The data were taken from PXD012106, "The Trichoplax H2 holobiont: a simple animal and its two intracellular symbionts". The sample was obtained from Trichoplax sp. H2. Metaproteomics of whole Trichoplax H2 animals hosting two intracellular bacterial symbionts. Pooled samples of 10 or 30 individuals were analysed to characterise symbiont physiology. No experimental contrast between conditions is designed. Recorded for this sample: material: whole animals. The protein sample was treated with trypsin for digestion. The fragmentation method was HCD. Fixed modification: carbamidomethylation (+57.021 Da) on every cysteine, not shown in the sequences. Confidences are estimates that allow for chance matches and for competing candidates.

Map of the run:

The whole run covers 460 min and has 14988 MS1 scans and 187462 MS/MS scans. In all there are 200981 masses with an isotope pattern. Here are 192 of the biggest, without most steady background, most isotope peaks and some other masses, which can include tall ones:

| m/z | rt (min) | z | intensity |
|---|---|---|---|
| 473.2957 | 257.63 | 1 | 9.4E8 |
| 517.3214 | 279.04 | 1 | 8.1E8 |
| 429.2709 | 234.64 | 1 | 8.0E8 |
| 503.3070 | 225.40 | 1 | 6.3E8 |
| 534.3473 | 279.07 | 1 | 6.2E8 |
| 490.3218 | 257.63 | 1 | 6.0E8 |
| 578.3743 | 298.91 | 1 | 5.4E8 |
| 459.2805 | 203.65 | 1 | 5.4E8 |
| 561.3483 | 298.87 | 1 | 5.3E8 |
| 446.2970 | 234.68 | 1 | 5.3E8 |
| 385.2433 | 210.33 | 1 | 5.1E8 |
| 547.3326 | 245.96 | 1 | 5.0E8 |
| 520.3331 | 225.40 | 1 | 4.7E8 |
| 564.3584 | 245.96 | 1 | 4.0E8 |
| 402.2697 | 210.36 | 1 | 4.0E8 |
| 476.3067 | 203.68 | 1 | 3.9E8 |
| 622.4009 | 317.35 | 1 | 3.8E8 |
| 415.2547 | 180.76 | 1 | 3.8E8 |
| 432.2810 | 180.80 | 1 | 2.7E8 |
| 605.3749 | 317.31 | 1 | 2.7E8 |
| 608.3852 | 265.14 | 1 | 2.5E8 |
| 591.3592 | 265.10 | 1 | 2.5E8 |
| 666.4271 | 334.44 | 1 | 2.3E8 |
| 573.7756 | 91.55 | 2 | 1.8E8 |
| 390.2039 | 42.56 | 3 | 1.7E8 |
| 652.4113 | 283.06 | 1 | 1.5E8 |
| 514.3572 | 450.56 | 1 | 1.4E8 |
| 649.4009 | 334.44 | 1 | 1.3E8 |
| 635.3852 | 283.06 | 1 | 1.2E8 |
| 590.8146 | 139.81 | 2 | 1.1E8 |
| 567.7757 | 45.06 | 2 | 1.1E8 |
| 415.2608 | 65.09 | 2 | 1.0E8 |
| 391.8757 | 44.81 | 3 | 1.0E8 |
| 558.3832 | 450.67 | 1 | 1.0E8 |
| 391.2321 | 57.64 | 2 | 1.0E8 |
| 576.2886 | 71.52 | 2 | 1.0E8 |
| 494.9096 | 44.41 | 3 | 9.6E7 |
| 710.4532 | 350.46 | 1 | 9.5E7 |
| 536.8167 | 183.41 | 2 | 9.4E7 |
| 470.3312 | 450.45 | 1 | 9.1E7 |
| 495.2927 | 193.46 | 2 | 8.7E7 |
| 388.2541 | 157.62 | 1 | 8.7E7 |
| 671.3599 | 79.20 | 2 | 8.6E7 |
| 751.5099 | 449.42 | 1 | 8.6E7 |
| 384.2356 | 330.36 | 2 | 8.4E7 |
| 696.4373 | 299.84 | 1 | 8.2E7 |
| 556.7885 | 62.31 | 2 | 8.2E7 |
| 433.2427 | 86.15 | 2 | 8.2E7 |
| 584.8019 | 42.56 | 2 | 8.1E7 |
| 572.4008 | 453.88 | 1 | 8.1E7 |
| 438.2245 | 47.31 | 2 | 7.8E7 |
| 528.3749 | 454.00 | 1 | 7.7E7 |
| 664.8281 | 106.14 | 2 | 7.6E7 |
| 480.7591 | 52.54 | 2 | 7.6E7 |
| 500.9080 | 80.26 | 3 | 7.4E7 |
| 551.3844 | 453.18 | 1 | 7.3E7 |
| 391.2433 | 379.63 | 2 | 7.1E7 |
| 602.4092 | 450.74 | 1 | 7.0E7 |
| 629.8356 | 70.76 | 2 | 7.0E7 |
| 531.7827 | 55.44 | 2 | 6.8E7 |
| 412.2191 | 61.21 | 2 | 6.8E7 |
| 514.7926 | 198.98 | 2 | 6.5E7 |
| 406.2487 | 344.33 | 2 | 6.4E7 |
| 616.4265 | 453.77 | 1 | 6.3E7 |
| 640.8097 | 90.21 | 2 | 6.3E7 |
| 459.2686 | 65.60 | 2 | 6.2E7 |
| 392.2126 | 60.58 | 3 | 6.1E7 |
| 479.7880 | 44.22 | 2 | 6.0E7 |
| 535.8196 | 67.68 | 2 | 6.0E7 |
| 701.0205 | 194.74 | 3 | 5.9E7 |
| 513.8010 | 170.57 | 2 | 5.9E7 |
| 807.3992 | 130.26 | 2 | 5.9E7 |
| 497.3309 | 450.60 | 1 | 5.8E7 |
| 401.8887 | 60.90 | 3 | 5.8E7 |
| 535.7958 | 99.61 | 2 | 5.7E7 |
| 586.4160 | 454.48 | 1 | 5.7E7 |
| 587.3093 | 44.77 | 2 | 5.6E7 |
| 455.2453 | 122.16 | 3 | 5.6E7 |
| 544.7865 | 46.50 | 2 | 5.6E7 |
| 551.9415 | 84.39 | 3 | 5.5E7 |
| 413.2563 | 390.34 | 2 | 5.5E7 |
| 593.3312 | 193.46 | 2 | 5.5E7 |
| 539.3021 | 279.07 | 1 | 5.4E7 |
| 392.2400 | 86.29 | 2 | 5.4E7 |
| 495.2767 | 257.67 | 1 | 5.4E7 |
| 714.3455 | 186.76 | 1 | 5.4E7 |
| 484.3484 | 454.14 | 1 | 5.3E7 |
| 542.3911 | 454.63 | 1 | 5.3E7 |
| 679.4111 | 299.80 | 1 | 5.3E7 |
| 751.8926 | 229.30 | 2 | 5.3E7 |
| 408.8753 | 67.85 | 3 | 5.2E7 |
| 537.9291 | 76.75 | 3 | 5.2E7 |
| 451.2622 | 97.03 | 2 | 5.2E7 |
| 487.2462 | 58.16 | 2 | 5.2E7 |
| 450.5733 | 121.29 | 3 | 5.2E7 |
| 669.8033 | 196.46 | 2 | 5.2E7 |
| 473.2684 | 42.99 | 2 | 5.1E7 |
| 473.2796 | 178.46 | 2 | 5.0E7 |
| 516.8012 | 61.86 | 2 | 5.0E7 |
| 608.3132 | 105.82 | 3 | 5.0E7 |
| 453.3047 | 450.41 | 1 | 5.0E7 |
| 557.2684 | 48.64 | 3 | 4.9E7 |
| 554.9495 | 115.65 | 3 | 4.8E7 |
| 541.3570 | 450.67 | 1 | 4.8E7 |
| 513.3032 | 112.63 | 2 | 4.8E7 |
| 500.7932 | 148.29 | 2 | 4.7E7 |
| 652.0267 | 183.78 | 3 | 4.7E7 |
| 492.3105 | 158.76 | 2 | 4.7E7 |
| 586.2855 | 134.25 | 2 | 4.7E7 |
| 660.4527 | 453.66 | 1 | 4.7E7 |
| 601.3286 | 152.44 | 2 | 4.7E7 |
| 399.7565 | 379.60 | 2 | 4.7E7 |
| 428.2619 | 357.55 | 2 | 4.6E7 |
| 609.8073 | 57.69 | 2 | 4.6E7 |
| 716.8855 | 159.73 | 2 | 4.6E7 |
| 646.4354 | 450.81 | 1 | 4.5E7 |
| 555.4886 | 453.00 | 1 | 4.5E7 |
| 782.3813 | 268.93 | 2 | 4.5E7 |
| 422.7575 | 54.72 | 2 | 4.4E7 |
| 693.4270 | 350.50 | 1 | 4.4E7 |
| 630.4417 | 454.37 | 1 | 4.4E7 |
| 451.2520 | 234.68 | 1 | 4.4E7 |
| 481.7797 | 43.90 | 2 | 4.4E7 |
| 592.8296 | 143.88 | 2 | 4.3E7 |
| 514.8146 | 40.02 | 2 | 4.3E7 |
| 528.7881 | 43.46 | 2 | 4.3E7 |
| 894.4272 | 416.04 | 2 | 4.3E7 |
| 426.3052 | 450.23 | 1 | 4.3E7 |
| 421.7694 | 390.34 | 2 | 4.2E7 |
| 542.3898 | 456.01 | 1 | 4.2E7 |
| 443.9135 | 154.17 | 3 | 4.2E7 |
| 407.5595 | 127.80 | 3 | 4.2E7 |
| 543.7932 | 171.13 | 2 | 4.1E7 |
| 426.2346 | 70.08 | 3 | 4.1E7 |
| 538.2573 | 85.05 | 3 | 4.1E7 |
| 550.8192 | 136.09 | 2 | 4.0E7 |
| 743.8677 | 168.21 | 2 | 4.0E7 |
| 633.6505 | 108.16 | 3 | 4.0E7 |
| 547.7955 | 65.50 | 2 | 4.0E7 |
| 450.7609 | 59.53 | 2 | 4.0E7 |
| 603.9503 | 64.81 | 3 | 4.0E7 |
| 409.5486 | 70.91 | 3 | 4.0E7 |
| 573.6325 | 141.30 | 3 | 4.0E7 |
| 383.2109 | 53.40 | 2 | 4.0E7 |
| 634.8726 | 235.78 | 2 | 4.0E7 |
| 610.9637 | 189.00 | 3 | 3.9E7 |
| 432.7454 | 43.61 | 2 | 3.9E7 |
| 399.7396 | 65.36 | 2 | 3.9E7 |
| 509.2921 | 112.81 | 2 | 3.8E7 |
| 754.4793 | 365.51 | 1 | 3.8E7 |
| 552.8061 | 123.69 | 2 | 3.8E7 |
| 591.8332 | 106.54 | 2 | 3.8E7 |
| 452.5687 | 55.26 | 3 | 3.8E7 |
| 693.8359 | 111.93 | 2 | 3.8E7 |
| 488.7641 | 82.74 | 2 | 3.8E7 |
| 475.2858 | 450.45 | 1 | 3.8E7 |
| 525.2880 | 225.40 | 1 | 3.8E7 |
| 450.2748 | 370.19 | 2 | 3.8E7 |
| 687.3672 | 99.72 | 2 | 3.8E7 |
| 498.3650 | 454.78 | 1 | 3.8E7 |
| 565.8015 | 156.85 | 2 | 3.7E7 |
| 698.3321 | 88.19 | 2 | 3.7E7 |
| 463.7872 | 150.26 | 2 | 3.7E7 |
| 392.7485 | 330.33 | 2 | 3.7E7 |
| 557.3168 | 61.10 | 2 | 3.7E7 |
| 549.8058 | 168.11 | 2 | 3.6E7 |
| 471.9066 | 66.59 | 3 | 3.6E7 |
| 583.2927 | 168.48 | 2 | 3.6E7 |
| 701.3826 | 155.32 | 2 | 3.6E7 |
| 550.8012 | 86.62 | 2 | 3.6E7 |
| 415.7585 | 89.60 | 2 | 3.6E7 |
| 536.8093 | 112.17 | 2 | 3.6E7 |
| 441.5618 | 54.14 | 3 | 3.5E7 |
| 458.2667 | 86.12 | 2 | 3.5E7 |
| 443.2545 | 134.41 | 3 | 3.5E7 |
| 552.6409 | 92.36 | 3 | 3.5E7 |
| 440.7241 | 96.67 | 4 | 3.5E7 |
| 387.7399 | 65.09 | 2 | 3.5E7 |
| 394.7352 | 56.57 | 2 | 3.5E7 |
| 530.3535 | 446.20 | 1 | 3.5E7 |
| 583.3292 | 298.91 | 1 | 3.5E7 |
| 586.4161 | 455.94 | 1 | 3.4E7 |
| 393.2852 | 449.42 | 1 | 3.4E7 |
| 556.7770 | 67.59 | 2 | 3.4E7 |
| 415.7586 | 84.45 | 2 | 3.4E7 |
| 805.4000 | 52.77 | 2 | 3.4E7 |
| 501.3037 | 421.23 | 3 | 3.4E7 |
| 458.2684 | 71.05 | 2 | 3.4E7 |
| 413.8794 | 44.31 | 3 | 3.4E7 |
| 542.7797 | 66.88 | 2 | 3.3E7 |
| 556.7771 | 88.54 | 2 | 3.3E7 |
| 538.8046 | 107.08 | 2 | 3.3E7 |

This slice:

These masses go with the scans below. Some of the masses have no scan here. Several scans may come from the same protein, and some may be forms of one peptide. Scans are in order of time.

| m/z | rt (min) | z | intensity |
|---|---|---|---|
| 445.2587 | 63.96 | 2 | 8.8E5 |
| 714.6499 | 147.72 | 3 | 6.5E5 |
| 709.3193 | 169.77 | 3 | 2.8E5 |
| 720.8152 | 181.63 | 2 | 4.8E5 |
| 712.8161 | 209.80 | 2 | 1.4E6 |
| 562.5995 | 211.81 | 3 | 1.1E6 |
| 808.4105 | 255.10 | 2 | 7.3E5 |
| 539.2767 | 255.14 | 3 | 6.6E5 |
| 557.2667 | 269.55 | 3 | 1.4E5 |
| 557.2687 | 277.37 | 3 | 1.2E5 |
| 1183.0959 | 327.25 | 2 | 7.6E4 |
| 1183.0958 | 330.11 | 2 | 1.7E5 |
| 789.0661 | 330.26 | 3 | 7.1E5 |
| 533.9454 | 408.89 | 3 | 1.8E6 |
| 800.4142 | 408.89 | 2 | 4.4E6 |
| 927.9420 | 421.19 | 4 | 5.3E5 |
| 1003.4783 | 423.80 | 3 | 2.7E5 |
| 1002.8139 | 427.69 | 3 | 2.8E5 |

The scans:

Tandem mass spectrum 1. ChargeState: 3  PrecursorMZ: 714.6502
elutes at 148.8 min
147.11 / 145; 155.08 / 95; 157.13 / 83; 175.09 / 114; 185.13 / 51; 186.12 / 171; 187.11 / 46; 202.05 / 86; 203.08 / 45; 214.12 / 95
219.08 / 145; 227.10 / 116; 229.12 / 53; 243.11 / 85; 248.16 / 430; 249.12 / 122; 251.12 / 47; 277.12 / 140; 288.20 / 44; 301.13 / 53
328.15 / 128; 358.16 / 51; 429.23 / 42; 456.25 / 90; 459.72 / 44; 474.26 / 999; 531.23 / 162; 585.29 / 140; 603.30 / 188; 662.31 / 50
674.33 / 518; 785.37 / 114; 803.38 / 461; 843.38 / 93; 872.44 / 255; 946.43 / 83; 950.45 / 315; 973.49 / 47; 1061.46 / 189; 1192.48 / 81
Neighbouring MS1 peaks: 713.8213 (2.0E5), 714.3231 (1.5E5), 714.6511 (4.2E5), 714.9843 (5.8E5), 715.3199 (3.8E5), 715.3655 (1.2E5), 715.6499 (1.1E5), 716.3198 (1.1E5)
Peptide call: AM[+15.9949]NQEKDLDMFEAEPETK - 0.99
Peaks accounted for:
147.11 / 145 "y1"; 155.08 / 95 "b2-CH4SO"; 157.13 / 83 "?"; 175.09 / 114 "?"; 185.13 / 51 "?"; 186.12 / 171 "?"; 187.11 / 46 "?"; 202.05 / 86 "?"; 203.08 / 45 "?"; 214.12 / 95 "?"
219.08 / 145 "b2"; 227.10 / 116 "int EP"; 229.12 / 53 "y4-NH3++"; 243.11 / 85 "int NQ"; 248.16 / 430 "y2"; 249.12 / 122 "int FE-CO"; 251.12 / 47 "?"; 277.12 / 140 "int FE"; 288.20 / 44 "?"; 301.13 / 53 "?"
328.15 / 128 "int PET"; 358.16 / 51 "?"; 429.23 / 42 "?"; 456.25 / 90 "y4-H2O"; 459.72 / 44 "?"; 474.26 / 999 "y4"; 531.23 / 162 "b9++"; 585.29 / 140 "y5-H2O"; 603.30 / 188 "y5"; 662.31 / 50 "?"
674.33 / 518 "y6"; 785.37 / 114 "y7-H2O"; 803.38 / 461 "y7"; 843.38 / 93 "?"; 872.44 / 255 "?"; 946.43 / 83 "b8"; 950.45 / 315 "y8"; 973.49 / 47 "?"; 1061.46 / 189 "b9"; 1192.48 / 81 "?"

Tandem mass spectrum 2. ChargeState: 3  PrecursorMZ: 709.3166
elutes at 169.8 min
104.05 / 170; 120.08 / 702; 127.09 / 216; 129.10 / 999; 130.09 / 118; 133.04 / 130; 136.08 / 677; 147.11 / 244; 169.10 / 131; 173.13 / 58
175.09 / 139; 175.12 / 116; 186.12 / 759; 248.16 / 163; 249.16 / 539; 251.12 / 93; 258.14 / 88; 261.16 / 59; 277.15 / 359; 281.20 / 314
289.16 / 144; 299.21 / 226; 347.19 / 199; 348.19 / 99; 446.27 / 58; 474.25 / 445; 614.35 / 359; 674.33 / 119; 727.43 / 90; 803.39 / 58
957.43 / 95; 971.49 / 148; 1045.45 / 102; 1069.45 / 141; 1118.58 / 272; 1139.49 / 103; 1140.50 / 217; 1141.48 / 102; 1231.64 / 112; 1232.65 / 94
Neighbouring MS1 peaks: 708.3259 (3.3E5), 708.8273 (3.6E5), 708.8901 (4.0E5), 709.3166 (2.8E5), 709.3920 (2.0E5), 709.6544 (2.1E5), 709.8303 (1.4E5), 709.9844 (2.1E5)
Relative to scan 1, this peptide measures about 16.00 Da lighter. Recurring here: scan 1's y1, y2, y4 and y6. Moved by the same mass: that scan's b9 to 1045.45.
Peptide call: AMNQEKDLDMFEAEPETK - 0.90
Peaks accounted for:
104.05 / 170 "imm. M"; 120.08 / 702 "imm. F"; 127.09 / 216 "?"; 129.10 / 999 "y1-H2O"; 130.09 / 118 "y1-NH3"; 133.04 / 130 "?"; 136.08 / 677 "?"; 147.11 / 244 "y1"; 169.10 / 131 "?"; 173.13 / 58 "?"
175.09 / 139 "a2"; 175.12 / 116 "?"; 186.12 / 759 "?"; 248.16 / 163 "y2"; 249.16 / 539 "?"; 251.12 / 93 "?"; 258.14 / 88 "?"; 261.16 / 59 "?"; 277.15 / 359 "?"; 281.20 / 314 "?"
289.16 / 144 "?"; 299.21 / 226 "?"; 347.19 / 199 "?"; 348.19 / 99 "?"; 446.27 / 58 "?"; 474.25 / 445 "y4"; 614.35 / 359 "?"; 674.33 / 119 "y6"; 727.43 / 90 "?"; 803.39 / 58 "?"
957.43 / 95 "?"; 971.49 / 148 "?"; 1045.45 / 102 "b9"; 1069.45 / 141 "?"; 1118.58 / 272 "?"; 1139.49 / 103 "?"; 1140.50 / 217 "?"; 1141.48 / 102 "?"; 1231.64 / 112 "?"; 1232.65 / 94 "?"

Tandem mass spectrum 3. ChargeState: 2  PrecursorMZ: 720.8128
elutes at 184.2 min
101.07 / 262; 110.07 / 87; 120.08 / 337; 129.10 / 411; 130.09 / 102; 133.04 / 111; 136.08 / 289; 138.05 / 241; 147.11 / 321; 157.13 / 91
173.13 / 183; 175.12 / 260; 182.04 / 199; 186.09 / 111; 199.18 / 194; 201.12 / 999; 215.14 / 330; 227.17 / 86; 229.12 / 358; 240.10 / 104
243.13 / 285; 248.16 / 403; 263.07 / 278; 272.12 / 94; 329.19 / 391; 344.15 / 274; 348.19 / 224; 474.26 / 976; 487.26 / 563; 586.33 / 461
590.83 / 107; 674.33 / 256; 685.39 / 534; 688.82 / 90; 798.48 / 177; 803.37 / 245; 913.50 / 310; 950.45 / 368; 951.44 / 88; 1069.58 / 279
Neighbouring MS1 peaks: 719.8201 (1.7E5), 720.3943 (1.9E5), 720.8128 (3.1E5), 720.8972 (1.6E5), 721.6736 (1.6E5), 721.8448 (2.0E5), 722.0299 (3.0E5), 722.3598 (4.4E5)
Relative to scan 1, this peptide measures about 701.32 Da lighter. The peaks in common include that scan's y1, y2, y4, y6 and y8.
Peptide call: DLDM[+15.9949]FEAEPETK - 0.99
Peaks accounted for:
101.07 / 262 "?"; 110.07 / 87 "?"; 120.08 / 337 "imm. F"; 129.10 / 411 "y1-H2O"; 130.09 / 102 "y1-NH3"; 133.04 / 111 "?"; 136.08 / 289 "?"; 138.05 / 241 "?"; 147.11 / 321 "y1"; 157.13 / 91 "?"
173.13 / 183 "?"; 175.12 / 260 "?"; 182.04 / 199 "?"; 186.09 / 111 "?"; 199.18 / 194 "?"; 201.12 / 999 "a2"; 215.14 / 330 "?"; 227.17 / 86 "?"; 229.12 / 358 "b2"; 240.10 / 104 "?"
243.13 / 285 "?"; 248.16 / 403 "y2"; 263.07 / 278 "int DM[+15.9949]"; 272.12 / 94 "?"; 329.19 / 391 "?"; 344.15 / 274 "b3"; 348.19 / 224 "?"; 474.26 / 976 "y4"; 487.26 / 563 "?"; 586.33 / 461 "?"
590.83 / 107 "?"; 674.33 / 256 "y6"; 685.39 / 534 "?"; 688.82 / 90 "p-CH4SO++"; 798.48 / 177 "?"; 803.37 / 245 "?"; 913.50 / 310 "?"; 950.45 / 368 "y8"; 951.44 / 88 "?"; 1069.58 / 279 "?"

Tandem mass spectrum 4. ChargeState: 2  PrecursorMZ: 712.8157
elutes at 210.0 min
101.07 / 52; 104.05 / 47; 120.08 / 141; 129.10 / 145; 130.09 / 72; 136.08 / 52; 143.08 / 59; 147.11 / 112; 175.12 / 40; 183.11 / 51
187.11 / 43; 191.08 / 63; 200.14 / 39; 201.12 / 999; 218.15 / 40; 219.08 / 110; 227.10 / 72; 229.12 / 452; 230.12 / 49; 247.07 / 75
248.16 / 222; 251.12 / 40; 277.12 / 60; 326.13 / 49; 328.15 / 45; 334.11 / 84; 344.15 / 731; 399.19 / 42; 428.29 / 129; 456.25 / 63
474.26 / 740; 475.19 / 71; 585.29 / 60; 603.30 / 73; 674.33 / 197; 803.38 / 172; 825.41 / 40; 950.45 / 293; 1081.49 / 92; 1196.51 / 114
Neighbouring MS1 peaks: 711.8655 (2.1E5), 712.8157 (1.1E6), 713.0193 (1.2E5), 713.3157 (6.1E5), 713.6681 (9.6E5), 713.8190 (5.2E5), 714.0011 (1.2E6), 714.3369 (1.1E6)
Compared with scan 3, this peptide measures about 15.99 Da lighter. The peaks in common include that scan's b2, b3, y1, y2, y4, y6 and y8.
Peptide call: DLDMFEAEPETK - 0.99
Peaks accounted for:
101.07 / 52 "?"; 104.05 / 47 "imm. M"; 120.08 / 141 "imm. F"; 129.10 / 145 "y1-H2O"; 130.09 / 72 "y1-NH3"; 136.08 / 52 "?"; 143.08 / 59 "?"; 147.11 / 112 "y1"; 175.12 / 40 "?"; 183.11 / 51 "?"
187.11 / 43 "?"; 191.08 / 63 "?"; 200.14 / 39 "?"; 201.12 / 999 "a2"; 218.15 / 40 "?"; 219.08 / 110 "int DM-CO"; 227.10 / 72 "int EP"; 229.12 / 452 "b2"; 230.12 / 49 "?"; 247.07 / 75 "int DM"
248.16 / 222 "y2"; 251.12 / 40 "?"; 277.12 / 60 "int FE"; 326.13 / 49 "b3-H2O"; 328.15 / 45 "int PET"; 334.11 / 84 "?"; 344.15 / 731 "b3"; 399.19 / 42 "?"; 428.29 / 129 "?"; 456.25 / 63 "y4-H2O"
474.26 / 740 "y4"; 475.19 / 71 "b4"; 585.29 / 60 "y5-H2O"; 603.30 / 73 "y5"; 674.33 / 197 "y6"; 803.38 / 172 "y7"; 825.41 / 40 "?"; 950.45 / 293 "y8"; 1081.49 / 92 "y9"; 1196.51 / 114 "y10"

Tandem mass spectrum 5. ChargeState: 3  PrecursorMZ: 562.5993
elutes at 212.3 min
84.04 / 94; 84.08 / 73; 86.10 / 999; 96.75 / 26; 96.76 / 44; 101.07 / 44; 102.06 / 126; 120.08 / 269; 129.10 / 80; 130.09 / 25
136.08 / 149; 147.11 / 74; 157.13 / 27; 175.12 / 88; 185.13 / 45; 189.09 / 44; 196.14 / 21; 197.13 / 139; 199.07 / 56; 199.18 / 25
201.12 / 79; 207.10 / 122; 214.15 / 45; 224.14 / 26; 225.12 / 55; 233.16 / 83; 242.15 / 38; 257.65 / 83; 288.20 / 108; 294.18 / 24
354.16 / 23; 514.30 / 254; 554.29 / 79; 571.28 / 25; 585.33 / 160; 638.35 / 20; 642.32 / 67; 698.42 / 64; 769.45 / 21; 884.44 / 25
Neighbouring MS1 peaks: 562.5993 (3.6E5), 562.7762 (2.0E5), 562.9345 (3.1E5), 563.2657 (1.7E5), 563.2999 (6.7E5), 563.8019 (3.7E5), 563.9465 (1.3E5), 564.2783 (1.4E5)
Peptide call: FAM[+15.9949]DGYSEALAPELR - 0.90
Peaks accounted for:
84.04 / 94 "imm. E-H2O"; 84.08 / 73 "?"; 86.10 / 999 "imm. L/I"; 96.75 / 26 "?"; 96.76 / 44 "?"; 101.07 / 44 "?"; 102.06 / 126 "imm. E"; 120.08 / 269 "imm. F"; 129.10 / 80 "?"; 130.09 / 25 "?"
136.08 / 149 "imm. Y"; 147.11 / 74 "?"; 157.13 / 27 "int AL-CO"; 175.12 / 88 "y1"; 185.13 / 45 "int AL"; 189.09 / 44 "?"; 196.14 / 21 "?"; 197.13 / 139 "?"; 199.07 / 56 "?"; 199.18 / 25 "?"
201.12 / 79 "?"; 207.10 / 122 "?"; 214.15 / 45 "?"; 224.14 / 26 "?"; 225.12 / 55 "?"; 233.16 / 83 "?"; 242.15 / 38 "?"; 257.65 / 83 "y4++"; 288.20 / 108 "y2"; 294.18 / 24 "?"
354.16 / 23 "?"; 514.30 / 254 "y4"; 554.29 / 79 "?"; 571.28 / 25 "?"; 585.33 / 160 "y5"; 638.35 / 20 "?"; 642.32 / 67 "?"; 698.42 / 64 "y6"; 769.45 / 21 "y7"; 884.44 / 25 "?"

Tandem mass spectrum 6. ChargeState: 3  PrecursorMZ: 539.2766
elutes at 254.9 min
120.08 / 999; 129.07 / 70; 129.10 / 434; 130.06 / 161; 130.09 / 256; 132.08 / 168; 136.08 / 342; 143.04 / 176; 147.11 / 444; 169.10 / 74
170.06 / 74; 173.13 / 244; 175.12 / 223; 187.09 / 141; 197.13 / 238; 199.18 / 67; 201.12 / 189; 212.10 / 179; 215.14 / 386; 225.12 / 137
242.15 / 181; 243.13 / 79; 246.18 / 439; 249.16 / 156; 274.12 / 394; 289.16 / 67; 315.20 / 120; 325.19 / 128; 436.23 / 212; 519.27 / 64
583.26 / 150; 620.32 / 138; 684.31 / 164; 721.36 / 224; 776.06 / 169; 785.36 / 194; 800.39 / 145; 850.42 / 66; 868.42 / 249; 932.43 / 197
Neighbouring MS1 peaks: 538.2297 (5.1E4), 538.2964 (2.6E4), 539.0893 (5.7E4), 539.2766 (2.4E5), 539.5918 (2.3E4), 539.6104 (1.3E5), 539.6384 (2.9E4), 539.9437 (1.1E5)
Peptide call: EIIQTVFTTM[+15.9949]FNR - 0.99
Peaks accounted for:
120.08 / 999 "imm. F"; 129.07 / 70 "?"; 129.10 / 434 "?"; 130.06 / 161 "?"; 130.09 / 256 "?"; 132.08 / 168 "?"; 136.08 / 342 "?"; 143.04 / 176 "?"; 147.11 / 444 "?"; 169.10 / 74 "?"
170.06 / 74 "?"; 173.13 / 244 "?"; 175.12 / 223 "y1"; 187.09 / 141 "?"; 197.13 / 238 "?"; 199.18 / 67 "?"; 201.12 / 189 "?"; 212.10 / 179 "?"; 215.14 / 386 "a2"; 225.12 / 137 "b2-H2O"
242.15 / 181 "?"; 243.13 / 79 "b2"; 246.18 / 439 "?"; 249.16 / 156 "?"; 274.12 / 394 "?"; 289.16 / 67 "y2"; 315.20 / 120 "?"; 325.19 / 128 "?"; 436.23 / 212 "y3"; 519.27 / 64 "y4-CH4SO"
583.26 / 150 "y4"; 620.32 / 138 "y5-CH4SO"; 684.31 / 164 "y5"; 721.36 / 224 "y6-CH4SO"; 776.06 / 169 "?"; 785.36 / 194 "y6"; 800.39 / 145 "?"; 850.42 / 66 "?"; 868.42 / 249 "y7-CH4SO"; 932.43 / 197 "y7"

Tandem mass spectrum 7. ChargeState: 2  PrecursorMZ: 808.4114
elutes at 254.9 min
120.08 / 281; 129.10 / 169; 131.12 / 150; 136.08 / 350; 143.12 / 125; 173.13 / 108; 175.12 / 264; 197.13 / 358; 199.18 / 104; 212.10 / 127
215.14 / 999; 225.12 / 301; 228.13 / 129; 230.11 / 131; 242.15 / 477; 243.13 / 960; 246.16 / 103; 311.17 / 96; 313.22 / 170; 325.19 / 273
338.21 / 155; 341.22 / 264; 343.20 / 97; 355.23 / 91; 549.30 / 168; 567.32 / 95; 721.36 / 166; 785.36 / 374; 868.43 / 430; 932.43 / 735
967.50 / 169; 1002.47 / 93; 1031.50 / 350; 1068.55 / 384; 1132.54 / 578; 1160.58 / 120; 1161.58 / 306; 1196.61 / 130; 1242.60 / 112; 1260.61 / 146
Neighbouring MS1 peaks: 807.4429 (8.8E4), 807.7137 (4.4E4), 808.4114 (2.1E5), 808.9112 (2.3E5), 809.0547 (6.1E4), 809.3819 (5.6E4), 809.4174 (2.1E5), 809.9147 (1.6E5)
Same neutral mass as scan 6, at another charge and at about the same time. Shared peaks include that scan's b2, y1, y6 and y7.
Peptide call: EIIQTVFTTM[+15.9949]FNR - 0.99
Peaks accounted for:
120.08 / 281 "imm. F"; 129.10 / 169 "?"; 131.12 / 150 "?"; 136.08 / 350 "?"; 143.12 / 125 "?"; 173.13 / 108 "?"; 175.12 / 264 "y1"; 197.13 / 358 "?"; 199.18 / 104 "?"; 212.10 / 127 "int QT-H2O"
215.14 / 999 "a2"; 225.12 / 301 "b2-H2O"; 228.13 / 129 "?"; 230.11 / 131 "int QT"; 242.15 / 477 "int IQ"; 243.13 / 960 "b2"; 246.16 / 103 "?"; 311.17 / 96 "?"; 313.22 / 170 "?"; 325.19 / 273 "int IQT-H2O"
338.21 / 155 "b3-H2O"; 341.22 / 264 "?"; 343.20 / 97 "int IQT"; 355.23 / 91 "int IIQ"; 549.30 / 168 "?"; 567.32 / 95 "b5-H2O"; 721.36 / 166 "y6-CH4SO"; 785.36 / 374 "y6"; 868.43 / 430 "y7-CH4SO"; 932.43 / 735 "y7"
967.50 / 169 "y8-CH4SO"; 1002.47 / 93 "?"; 1031.50 / 350 "y8"; 1068.55 / 384 "y9-CH4SO"; 1132.54 / 578 "y9"; 1160.58 / 120 "?"; 1161.58 / 306 "?"; 1196.61 / 130 "y10-CH4SO"; 1242.60 / 112 "y10-H2O"; 1260.61 / 146 "y10"

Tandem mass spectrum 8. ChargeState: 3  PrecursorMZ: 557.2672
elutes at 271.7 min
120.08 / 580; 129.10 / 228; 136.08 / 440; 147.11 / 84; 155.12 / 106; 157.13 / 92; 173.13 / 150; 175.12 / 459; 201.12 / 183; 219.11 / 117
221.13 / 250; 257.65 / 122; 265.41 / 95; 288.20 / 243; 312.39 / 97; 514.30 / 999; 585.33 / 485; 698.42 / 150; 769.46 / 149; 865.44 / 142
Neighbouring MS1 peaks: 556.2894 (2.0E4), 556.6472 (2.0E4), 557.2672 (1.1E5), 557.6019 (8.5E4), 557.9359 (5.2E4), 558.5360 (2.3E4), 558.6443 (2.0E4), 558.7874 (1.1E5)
Relative to scan 5, this peptide measures about 16.00 Da lighter. Recurring here: scan 5's y1, y2, y4, y4++, y5, y6 and y7.
Peptide call: FAMDGYSEALAPELR - 0.99
Peaks accounted for:
120.08 / 580 "imm. F"; 129.10 / 228 "?"; 136.08 / 440 "imm. Y"; 147.11 / 84 "?"; 155.12 / 106 "?"; 157.13 / 92 "?"; 173.13 / 150 "?"; 175.12 / 459 "y1"; 201.12 / 183 "?"; 219.11 / 117 "b2"
221.13 / 250 "?"; 257.65 / 122 "y4++"; 265.41 / 95 "?"; 288.20 / 243 "y2"; 312.39 / 97 "?"; 514.30 / 999 "y4"; 585.33 / 485 "y5"; 698.42 / 150 "y6"; 769.46 / 149 "y7"; 865.44 / 142 "?"

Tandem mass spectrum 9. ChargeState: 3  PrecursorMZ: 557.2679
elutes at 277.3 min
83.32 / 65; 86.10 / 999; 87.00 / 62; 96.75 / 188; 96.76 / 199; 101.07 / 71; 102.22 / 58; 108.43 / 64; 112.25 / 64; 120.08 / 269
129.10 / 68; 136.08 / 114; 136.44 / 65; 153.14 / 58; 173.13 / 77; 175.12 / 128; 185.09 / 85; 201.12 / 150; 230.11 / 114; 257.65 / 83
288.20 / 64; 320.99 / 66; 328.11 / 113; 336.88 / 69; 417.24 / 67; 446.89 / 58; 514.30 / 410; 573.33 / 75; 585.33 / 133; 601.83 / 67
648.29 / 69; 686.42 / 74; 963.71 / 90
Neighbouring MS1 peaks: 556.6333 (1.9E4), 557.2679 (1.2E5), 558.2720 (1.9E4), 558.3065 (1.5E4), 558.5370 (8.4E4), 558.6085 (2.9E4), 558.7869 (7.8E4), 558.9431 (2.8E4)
The same precursor as scan 8, but 6 min later. Shared peaks include scan 8's y1, y2, y4, y4++ and y5.
Peptide call: FAMDGYSEALAPELR - 0.90
Peaks accounted for:
83.32 / 65 "?"; 86.10 / 999 "imm. L/I"; 87.00 / 62 "?"; 96.75 / 188 "?"; 96.76 / 199 "?"; 101.07 / 71 "?"; 102.22 / 58 "?"; 108.43 / 64 "?"; 112.25 / 64 "?"; 120.08 / 269 "imm. F"
129.10 / 68 "?"; 136.08 / 114 "imm. Y"; 136.44 / 65 "?"; 153.14 / 58 "?"; 173.13 / 77 "?"; 175.12 / 128 "y1"; 185.09 / 85 "?"; 201.12 / 150 "?"; 230.11 / 114 "?"; 257.65 / 83 "y4++"
288.20 / 64 "y2"; 320.99 / 66 "?"; 328.11 / 113 "?"; 336.88 / 69 "?"; 417.24 / 67 "y3"; 446.89 / 58 "?"; 514.30 / 410 "y4"; 573.33 / 75 "?"; 585.33 / 133 "y5"; 601.83 / 67 "?"
648.29 / 69 "?"; 686.42 / 74 "?"; 963.71 / 90 "?"

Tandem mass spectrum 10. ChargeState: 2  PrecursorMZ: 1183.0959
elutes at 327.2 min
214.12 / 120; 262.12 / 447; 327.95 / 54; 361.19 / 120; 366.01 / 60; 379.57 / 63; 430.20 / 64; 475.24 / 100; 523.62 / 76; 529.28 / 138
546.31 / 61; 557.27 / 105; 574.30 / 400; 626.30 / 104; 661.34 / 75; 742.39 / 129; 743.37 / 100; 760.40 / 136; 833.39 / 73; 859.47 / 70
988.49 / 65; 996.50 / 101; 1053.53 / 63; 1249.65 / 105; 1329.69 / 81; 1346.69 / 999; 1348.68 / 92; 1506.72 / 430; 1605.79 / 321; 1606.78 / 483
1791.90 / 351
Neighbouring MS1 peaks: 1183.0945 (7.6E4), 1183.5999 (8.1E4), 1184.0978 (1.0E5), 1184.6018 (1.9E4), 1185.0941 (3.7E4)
Peptide call: FNVNVSVVCPGPVSTSFVDNVK - 0.99
Peaks accounted for:
214.12 / 120 "int NV"; 262.12 / 447 "b2"; 327.95 / 54 "?"; 361.19 / 120 "b3"; 366.01 / 60 "?"; 379.57 / 63 "?"; 430.20 / 64 "?"; 475.24 / 100 "b4"; 523.62 / 76 "?"; 529.28 / 138 "?"
546.31 / 61 "a5"; 557.27 / 105 "b5-NH3"; 574.30 / 400 "b5"; 626.30 / 104 "?"; 661.34 / 75 "b6"; 742.39 / 129 "b7-H2O"; 743.37 / 100 "b7-NH3"; 760.40 / 136 "b7"; 833.39 / 73 "?"; 859.47 / 70 "b8"
988.49 / 65 "?"; 996.50 / 101 "y9"; 1053.53 / 63 "?"; 1249.65 / 105 "y12"; 1329.69 / 81 "y13-NH3"; 1346.69 / 999 "y13"; 1348.68 / 92 "?"; 1506.72 / 430 "y14"; 1605.79 / 321 "y15"; 1606.78 / 483 "y15 isotope"
1791.90 / 351 "b17"

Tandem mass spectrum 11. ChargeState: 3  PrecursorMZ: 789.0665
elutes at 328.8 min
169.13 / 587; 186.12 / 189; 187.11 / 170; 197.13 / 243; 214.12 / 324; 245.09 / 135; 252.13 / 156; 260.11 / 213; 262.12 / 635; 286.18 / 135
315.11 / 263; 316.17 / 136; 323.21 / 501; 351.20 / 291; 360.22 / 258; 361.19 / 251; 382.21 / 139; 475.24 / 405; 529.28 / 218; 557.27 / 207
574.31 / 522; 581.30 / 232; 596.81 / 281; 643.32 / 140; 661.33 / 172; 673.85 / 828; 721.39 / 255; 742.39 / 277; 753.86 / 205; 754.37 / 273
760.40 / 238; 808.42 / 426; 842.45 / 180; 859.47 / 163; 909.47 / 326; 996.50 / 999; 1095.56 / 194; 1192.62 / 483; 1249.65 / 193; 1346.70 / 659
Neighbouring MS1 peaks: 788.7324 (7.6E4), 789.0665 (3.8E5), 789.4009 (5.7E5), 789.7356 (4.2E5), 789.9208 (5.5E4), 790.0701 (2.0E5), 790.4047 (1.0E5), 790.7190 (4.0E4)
The same neutral mass as scan 10, in a different charge state, but 2 min later. The peaks in common include that scan's b2, b3, b6, b7, b8, y9, y12 and y13.
Peptide call: FNVNVSVVCPGPVSTSFVDNVK - 0.99
Peaks accounted for:
169.13 / 587 "int PV-CO"; 186.12 / 189 "int NV-CO"; 187.11 / 170 "int VS"; 197.13 / 243 "int PV"; 214.12 / 324 "int NV"; 245.09 / 135 "b2-NH3"; 252.13 / 156 "int PGP"; 260.11 / 213 "int VC"; 262.12 / 635 "b2"; 286.18 / 135 "int VSV"
315.11 / 263 "int CPG"; 316.17 / 136 "?"; 323.21 / 501 "?"; 351.20 / 291 "int PGPV"; 360.22 / 258 "y3"; 361.19 / 251 "b3"; 382.21 / 139 "?"; 475.24 / 405 "?"; 529.28 / 218 "?"; 557.27 / 207 "b5-NH3"
574.31 / 522 "?"; 581.30 / 232 "?"; 596.81 / 281 "y11++"; 643.32 / 140 "b6-H2O"; 661.33 / 172 "b6"; 673.85 / 828 "y13++"; 721.39 / 255 "y6"; 742.39 / 277 "b7-H2O"; 753.86 / 205 "y14++"; 754.37 / 273 "y14++ isotope"
760.40 / 238 "b7"; 808.42 / 426 "y7"; 842.45 / 180 "b8-NH3"; 859.47 / 163 "b8"; 909.47 / 326 "y8"; 996.50 / 999 "y9"; 1095.56 / 194 "y10"; 1192.62 / 483 "y11"; 1249.65 / 193 "y12"; 1346.70 / 659 "y13"

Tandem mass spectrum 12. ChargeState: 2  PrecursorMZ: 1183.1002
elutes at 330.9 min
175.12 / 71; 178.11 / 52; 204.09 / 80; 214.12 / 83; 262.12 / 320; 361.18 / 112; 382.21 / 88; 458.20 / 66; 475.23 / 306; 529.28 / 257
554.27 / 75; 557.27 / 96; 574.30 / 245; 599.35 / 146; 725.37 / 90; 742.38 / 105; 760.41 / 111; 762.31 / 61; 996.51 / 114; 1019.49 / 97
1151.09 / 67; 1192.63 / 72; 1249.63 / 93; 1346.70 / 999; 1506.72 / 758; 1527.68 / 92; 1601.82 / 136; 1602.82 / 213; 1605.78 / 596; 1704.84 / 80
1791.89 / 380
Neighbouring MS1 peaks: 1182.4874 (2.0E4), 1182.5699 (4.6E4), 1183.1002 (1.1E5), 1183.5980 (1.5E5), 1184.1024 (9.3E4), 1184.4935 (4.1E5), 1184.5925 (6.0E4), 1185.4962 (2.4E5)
The same neutral mass as scan 11, at another charge, but 2 min later. The peaks in common include that scan's b2, b3, b7, y9, y11, y12 and y13.
Peptide call: FNVNVSVVCPGPVSTSFVDNVK - 0.99
Peaks accounted for:
175.12 / 71 "?"; 178.11 / 52 "?"; 204.09 / 80 "?"; 214.12 / 83 "int NV"; 262.12 / 320 "b2"; 361.18 / 112 "b3"; 382.21 / 88 "?"; 458.20 / 66 "b4-NH3"; 475.23 / 306 "b4"; 529.28 / 257 "?"
554.27 / 75 "?"; 557.27 / 96 "b5-NH3"; 574.30 / 245 "b5"; 599.35 / 146 "?"; 725.37 / 90 "?"; 742.38 / 105 "b7-H2O"; 760.41 / 111 "b7"; 762.31 / 61 "?"; 996.51 / 114 "y9"; 1019.49 / 97 "b9"
1151.09 / 67 "?"; 1192.63 / 72 "y11"; 1249.63 / 93 "y12"; 1346.70 / 999 "y13"; 1506.72 / 758 "y14"; 1527.68 / 92 "?"; 1601.82 / 136 "?"; 1602.82 / 213 "?"; 1605.78 / 596 "y15"; 1704.84 / 80 "y16"
1791.89 / 380 "b17"

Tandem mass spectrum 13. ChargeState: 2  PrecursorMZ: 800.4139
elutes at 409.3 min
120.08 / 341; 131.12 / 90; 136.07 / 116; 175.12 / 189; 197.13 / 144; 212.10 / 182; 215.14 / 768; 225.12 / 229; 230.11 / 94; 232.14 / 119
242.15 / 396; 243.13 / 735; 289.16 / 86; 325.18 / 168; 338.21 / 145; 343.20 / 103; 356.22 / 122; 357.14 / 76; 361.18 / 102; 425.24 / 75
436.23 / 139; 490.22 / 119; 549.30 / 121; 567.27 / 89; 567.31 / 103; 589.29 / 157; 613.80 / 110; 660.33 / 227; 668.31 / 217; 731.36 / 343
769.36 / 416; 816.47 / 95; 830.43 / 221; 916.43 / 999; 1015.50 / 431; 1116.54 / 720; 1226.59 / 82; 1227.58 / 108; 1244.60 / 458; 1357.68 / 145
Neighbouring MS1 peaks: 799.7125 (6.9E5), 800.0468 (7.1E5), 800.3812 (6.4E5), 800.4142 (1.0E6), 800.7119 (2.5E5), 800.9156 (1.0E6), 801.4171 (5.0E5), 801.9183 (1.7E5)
Against scan 6, the neutral mass is about 15.99 Da lighter. Recurring here: that scan's b2, y1, y2 and y3. Moved by the same mass: scan 6's y4 to 567.27, y5 to 668.31, y6 to 769.36, y7 to 916.43.
Peptide call: EIIQTVFTTMFNR - 0.99
Peaks accounted for:
120.08 / 341 "imm. F"; 131.12 / 90 "?"; 136.07 / 116 "?"; 175.12 / 189 "y1"; 197.13 / 144 "?"; 212.10 / 182 "int QT-H2O"; 215.14 / 768 "a2"; 225.12 / 229 "b2-H2O"; 230.11 / 94 "int QT"; 232.14 / 119 "?"
242.15 / 396 "int IQ"; 243.13 / 735 "b2"; 289.16 / 86 "y2"; 325.18 / 168 "int IQT-H2O"; 338.21 / 145 "b3-H2O"; 343.20 / 103 "int IQT"; 356.22 / 122 "b3"; 357.14 / 76 "?"; 361.18 / 102 "?"; 425.24 / 75 "?"
436.23 / 139 "y3"; 490.22 / 119 "?"; 549.30 / 121 "?"; 567.27 / 89 "y4"; 567.31 / 103 "b5-H2O"; 589.29 / 157 "?"; 613.80 / 110 "y10-H2O++"; 660.33 / 227 "?"; 668.31 / 217 "y5"; 731.36 / 343 "?"
769.36 / 416 "y6"; 816.47 / 95 "?"; 830.43 / 221 "?"; 916.43 / 999 "y7"; 1015.50 / 431 "y8"; 1116.54 / 720 "y9"; 1226.59 / 82 "y10-H2O"; 1227.58 / 108 "y10-NH3"; 1244.60 / 458 "y10"; 1357.68 / 145 "y11"

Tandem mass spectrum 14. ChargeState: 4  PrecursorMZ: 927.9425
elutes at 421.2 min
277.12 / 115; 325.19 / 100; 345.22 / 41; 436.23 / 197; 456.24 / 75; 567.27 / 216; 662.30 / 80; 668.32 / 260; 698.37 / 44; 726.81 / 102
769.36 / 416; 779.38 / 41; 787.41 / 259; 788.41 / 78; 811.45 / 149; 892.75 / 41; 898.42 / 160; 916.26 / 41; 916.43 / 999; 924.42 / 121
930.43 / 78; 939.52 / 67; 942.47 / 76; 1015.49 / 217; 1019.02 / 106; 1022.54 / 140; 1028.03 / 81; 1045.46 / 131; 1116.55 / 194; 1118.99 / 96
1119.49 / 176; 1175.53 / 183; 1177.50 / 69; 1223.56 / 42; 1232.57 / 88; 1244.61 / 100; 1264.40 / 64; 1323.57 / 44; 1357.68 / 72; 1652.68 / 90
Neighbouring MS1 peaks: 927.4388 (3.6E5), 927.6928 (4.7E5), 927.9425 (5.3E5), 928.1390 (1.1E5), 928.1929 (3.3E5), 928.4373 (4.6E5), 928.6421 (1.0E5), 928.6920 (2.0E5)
Peptide call: AMNQEKDLDMFEAEPETKEIIQTVFTTMFNR picked at isotope +2 - 0.99
Peaks accounted for:
277.12 / 115 "int FE"; 325.19 / 100 "?"; 345.22 / 41 "?"; 436.23 / 197 "y3"; 456.24 / 75 "int PETK"; 567.27 / 216 "y4"; 662.30 / 80 "?"; 668.32 / 260 "y5"; 698.37 / 44 "int PETKEI"; 726.81 / 102 "b12++"
769.36 / 416 "y6"; 779.38 / 41 "?"; 787.41 / 259 "?"; 788.41 / 78 "?"; 811.45 / 149 "?"; 892.75 / 41 "?"; 898.42 / 160 "y7-H2O"; 916.26 / 41 "?"; 916.43 / 999 "y7"; 924.42 / 121 "?"
930.43 / 78 "b8"; 939.52 / 67 "?"; 942.47 / 76 "?"; 1015.49 / 217 "y8"; 1019.02 / 106 "y17-H2O++"; 1022.54 / 140 "?"; 1028.03 / 81 "y17++"; 1045.46 / 131 "b9"; 1116.55 / 194 "y9"; 1118.99 / 96 "b19++"
1119.49 / 176 "b19++ isotope"; 1175.53 / 183 "b20++"; 1177.50 / 69 "?"; 1223.56 / 42 "b21-NH3++"; 1232.57 / 88 "?"; 1244.61 / 100 "y10"; 1264.40 / 64 "?"; 1323.57 / 44 "b11"; 1357.68 / 72 "y11"; 1652.68 / 90 "b14"

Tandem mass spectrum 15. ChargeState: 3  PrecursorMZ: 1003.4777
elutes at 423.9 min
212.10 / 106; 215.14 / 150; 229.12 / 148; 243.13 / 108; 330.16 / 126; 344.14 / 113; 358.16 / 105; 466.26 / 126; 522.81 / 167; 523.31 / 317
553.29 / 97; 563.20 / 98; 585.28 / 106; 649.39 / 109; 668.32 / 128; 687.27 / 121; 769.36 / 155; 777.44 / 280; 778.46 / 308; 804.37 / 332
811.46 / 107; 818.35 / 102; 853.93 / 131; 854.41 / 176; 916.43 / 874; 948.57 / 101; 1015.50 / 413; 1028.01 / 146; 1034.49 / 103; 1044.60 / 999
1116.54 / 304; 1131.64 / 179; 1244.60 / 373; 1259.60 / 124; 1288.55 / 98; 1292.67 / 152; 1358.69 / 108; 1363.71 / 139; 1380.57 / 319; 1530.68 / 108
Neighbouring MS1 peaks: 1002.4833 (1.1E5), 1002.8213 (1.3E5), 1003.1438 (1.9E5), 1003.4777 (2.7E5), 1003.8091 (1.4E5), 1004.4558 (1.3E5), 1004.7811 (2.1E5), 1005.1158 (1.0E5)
Peptide call: DLDMFEAEPETKEIIQTVFTTMFNR picked at isotope +3 - 0.90
Peaks accounted for:
212.10 / 106 "?"; 215.14 / 150 "?"; 229.12 / 148 "b2"; 243.13 / 108 "?"; 330.16 / 126 "?"; 344.14 / 113 "b3"; 358.16 / 105 "?"; 466.26 / 126 "?"; 522.81 / 167 "?"; 523.31 / 317 "?"
553.29 / 97 "?"; 563.20 / 98 "?"; 585.28 / 106 "int PETKE"; 649.39 / 109 "?"; 668.32 / 128 "y5"; 687.27 / 121 "?"; 769.36 / 155 "y6"; 777.44 / 280 "?"; 778.46 / 308 "?"; 804.37 / 332 "?"
811.46 / 107 "?"; 818.35 / 102 "?"; 853.93 / 131 "?"; 854.41 / 176 "?"; 916.43 / 874 "y7"; 948.57 / 101 "?"; 1015.50 / 413 "y8"; 1028.01 / 146 "y17++"; 1034.49 / 103 "?"; 1044.60 / 999 "?"
1116.54 / 304 "y9"; 1131.64 / 179 "?"; 1244.60 / 373 "y10"; 1259.60 / 124 "?"; 1288.55 / 98 "?"; 1292.67 / 152 "?"; 1358.69 / 108 "?"; 1363.71 / 139 "?"; 1380.57 / 319 "?"; 1530.68 / 108 "?"

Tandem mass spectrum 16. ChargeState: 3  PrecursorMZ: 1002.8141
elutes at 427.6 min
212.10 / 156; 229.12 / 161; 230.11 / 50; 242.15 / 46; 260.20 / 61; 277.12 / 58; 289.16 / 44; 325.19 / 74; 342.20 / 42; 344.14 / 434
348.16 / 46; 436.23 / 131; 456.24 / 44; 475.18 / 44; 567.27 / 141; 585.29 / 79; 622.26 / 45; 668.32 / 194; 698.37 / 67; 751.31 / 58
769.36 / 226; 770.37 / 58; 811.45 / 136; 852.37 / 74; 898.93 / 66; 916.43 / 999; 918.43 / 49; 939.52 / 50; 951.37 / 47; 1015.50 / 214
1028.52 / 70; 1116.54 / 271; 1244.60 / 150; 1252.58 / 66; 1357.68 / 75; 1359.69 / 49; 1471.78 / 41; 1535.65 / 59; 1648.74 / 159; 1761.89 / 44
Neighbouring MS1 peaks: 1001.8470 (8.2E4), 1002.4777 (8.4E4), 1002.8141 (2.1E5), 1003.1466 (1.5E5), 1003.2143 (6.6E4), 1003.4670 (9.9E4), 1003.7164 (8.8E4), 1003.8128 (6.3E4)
Peptide call: DLDMFEAEPETKEIIQTVFTTMFNR picked at isotope +1 - 0.99
Peaks accounted for:
212.10 / 156 "int QT-H2O"; 229.12 / 161 "b2"; 230.11 / 50 "int QT"; 242.15 / 46 "int IQ"; 260.20 / 61 "?"; 277.12 / 58 "int FE"; 289.16 / 44 "y2"; 325.19 / 74 "?"; 342.20 / 42 "?"; 344.14 / 434 "b3"
348.16 / 46 "int FEA"; 436.23 / 131 "y3"; 456.24 / 44 "int PETK"; 475.18 / 44 "b4"; 567.27 / 141 "y4"; 585.29 / 79 "int PETKE"; 622.26 / 45 "b5"; 668.32 / 194 "y5"; 698.37 / 67 "int PETKEI"; 751.31 / 58 "b6"
769.36 / 226 "y6"; 770.37 / 58 "?"; 811.45 / 136 "?"; 852.37 / 74 "?"; 898.93 / 66 "?"; 916.43 / 999 "y7"; 918.43 / 49 "?"; 939.52 / 50 "?"; 951.37 / 47 "b8"; 1015.50 / 214 "y8"
1028.52 / 70 "?"; 1116.54 / 271 "y9"; 1244.60 / 150 "y10"; 1252.58 / 66 "?"; 1357.68 / 75 "y11"; 1359.69 / 49 "?"; 1471.78 / 41 "?"; 1535.65 / 59 "b13"; 1648.74 / 159 "b14"; 1761.89 / 44 "?"

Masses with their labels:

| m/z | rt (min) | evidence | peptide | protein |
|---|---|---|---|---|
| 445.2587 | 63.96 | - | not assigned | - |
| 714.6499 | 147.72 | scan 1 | AM[+15.9949]NQEKDLDMFEAEPETK | Retinol dehydrogenase 8 (B3RJC7) |
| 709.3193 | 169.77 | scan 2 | AMNQEKDLDMFEAEPETK | Retinol dehydrogenase 8 (B3RJC7) |
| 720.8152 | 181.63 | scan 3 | DLDM[+15.9949]FEAEPETK | Retinol dehydrogenase 8 (B3RJC7) |
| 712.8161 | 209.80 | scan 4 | DLDMFEAEPETK | Retinol dehydrogenase 8 (B3RJC7) |
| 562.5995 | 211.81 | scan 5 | FAM[+15.9949]DGYSEALAPELR | Retinol dehydrogenase 8 (B3RJC7) |
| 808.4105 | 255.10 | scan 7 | EIIQTVFTTM[+15.9949]FNR | Retinol dehydrogenase 8 (B3RJC7) |
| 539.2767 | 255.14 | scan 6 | EIIQTVFTTM[+15.9949]FNR | Retinol dehydrogenase 8 (B3RJC7) |
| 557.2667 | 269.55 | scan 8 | FAMDGYSEALAPELR | Retinol dehydrogenase 8 (B3RJC7) |
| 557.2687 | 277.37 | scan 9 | FAMDGYSEALAPELR | Retinol dehydrogenase 8 (B3RJC7) |
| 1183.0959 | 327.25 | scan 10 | FNVNVSVVCPGPVSTSFVDNVK | Retinol dehydrogenase 8 (B3RJC7) |
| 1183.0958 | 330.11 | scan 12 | FNVNVSVVCPGPVSTSFVDNVK | Retinol dehydrogenase 8 (B3RJC7) |
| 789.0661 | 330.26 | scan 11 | FNVNVSVVCPGPVSTSFVDNVK | Retinol dehydrogenase 8 (B3RJC7) |
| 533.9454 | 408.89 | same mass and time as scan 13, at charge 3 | EIIQTVFTTMFNR | Retinol dehydrogenase 8 (B3RJC7) |
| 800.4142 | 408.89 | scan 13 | EIIQTVFTTMFNR | Retinol dehydrogenase 8 (B3RJC7) |
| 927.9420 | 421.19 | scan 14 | AMNQEKDLDMFEAEPETKEIIQTVFTTMFNR picked at isotope +2 | Retinol dehydrogenase 8 (B3RJC7) |
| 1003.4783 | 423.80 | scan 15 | DLDMFEAEPETKEIIQTVFTTMFNR picked at isotope +3 | Retinol dehydrogenase 8 (B3RJC7) |
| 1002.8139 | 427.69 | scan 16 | DLDMFEAEPETKEIIQTVFTTMFNR picked at isotope +1 | Retinol dehydrogenase 8 (B3RJC7) |

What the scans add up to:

- Scans 1, 2, 3, 4, 5, 6, 7, 8, 9, 10, 11, 12, 13, 14, 15 and 16: 7 peptides of Retinol dehydrogenase 8 (TRIADDRAFT_63470, B3RJC7, Trichoplax adhaerens). These scans cover residues 158-172 and 174-226 of its 292 residues.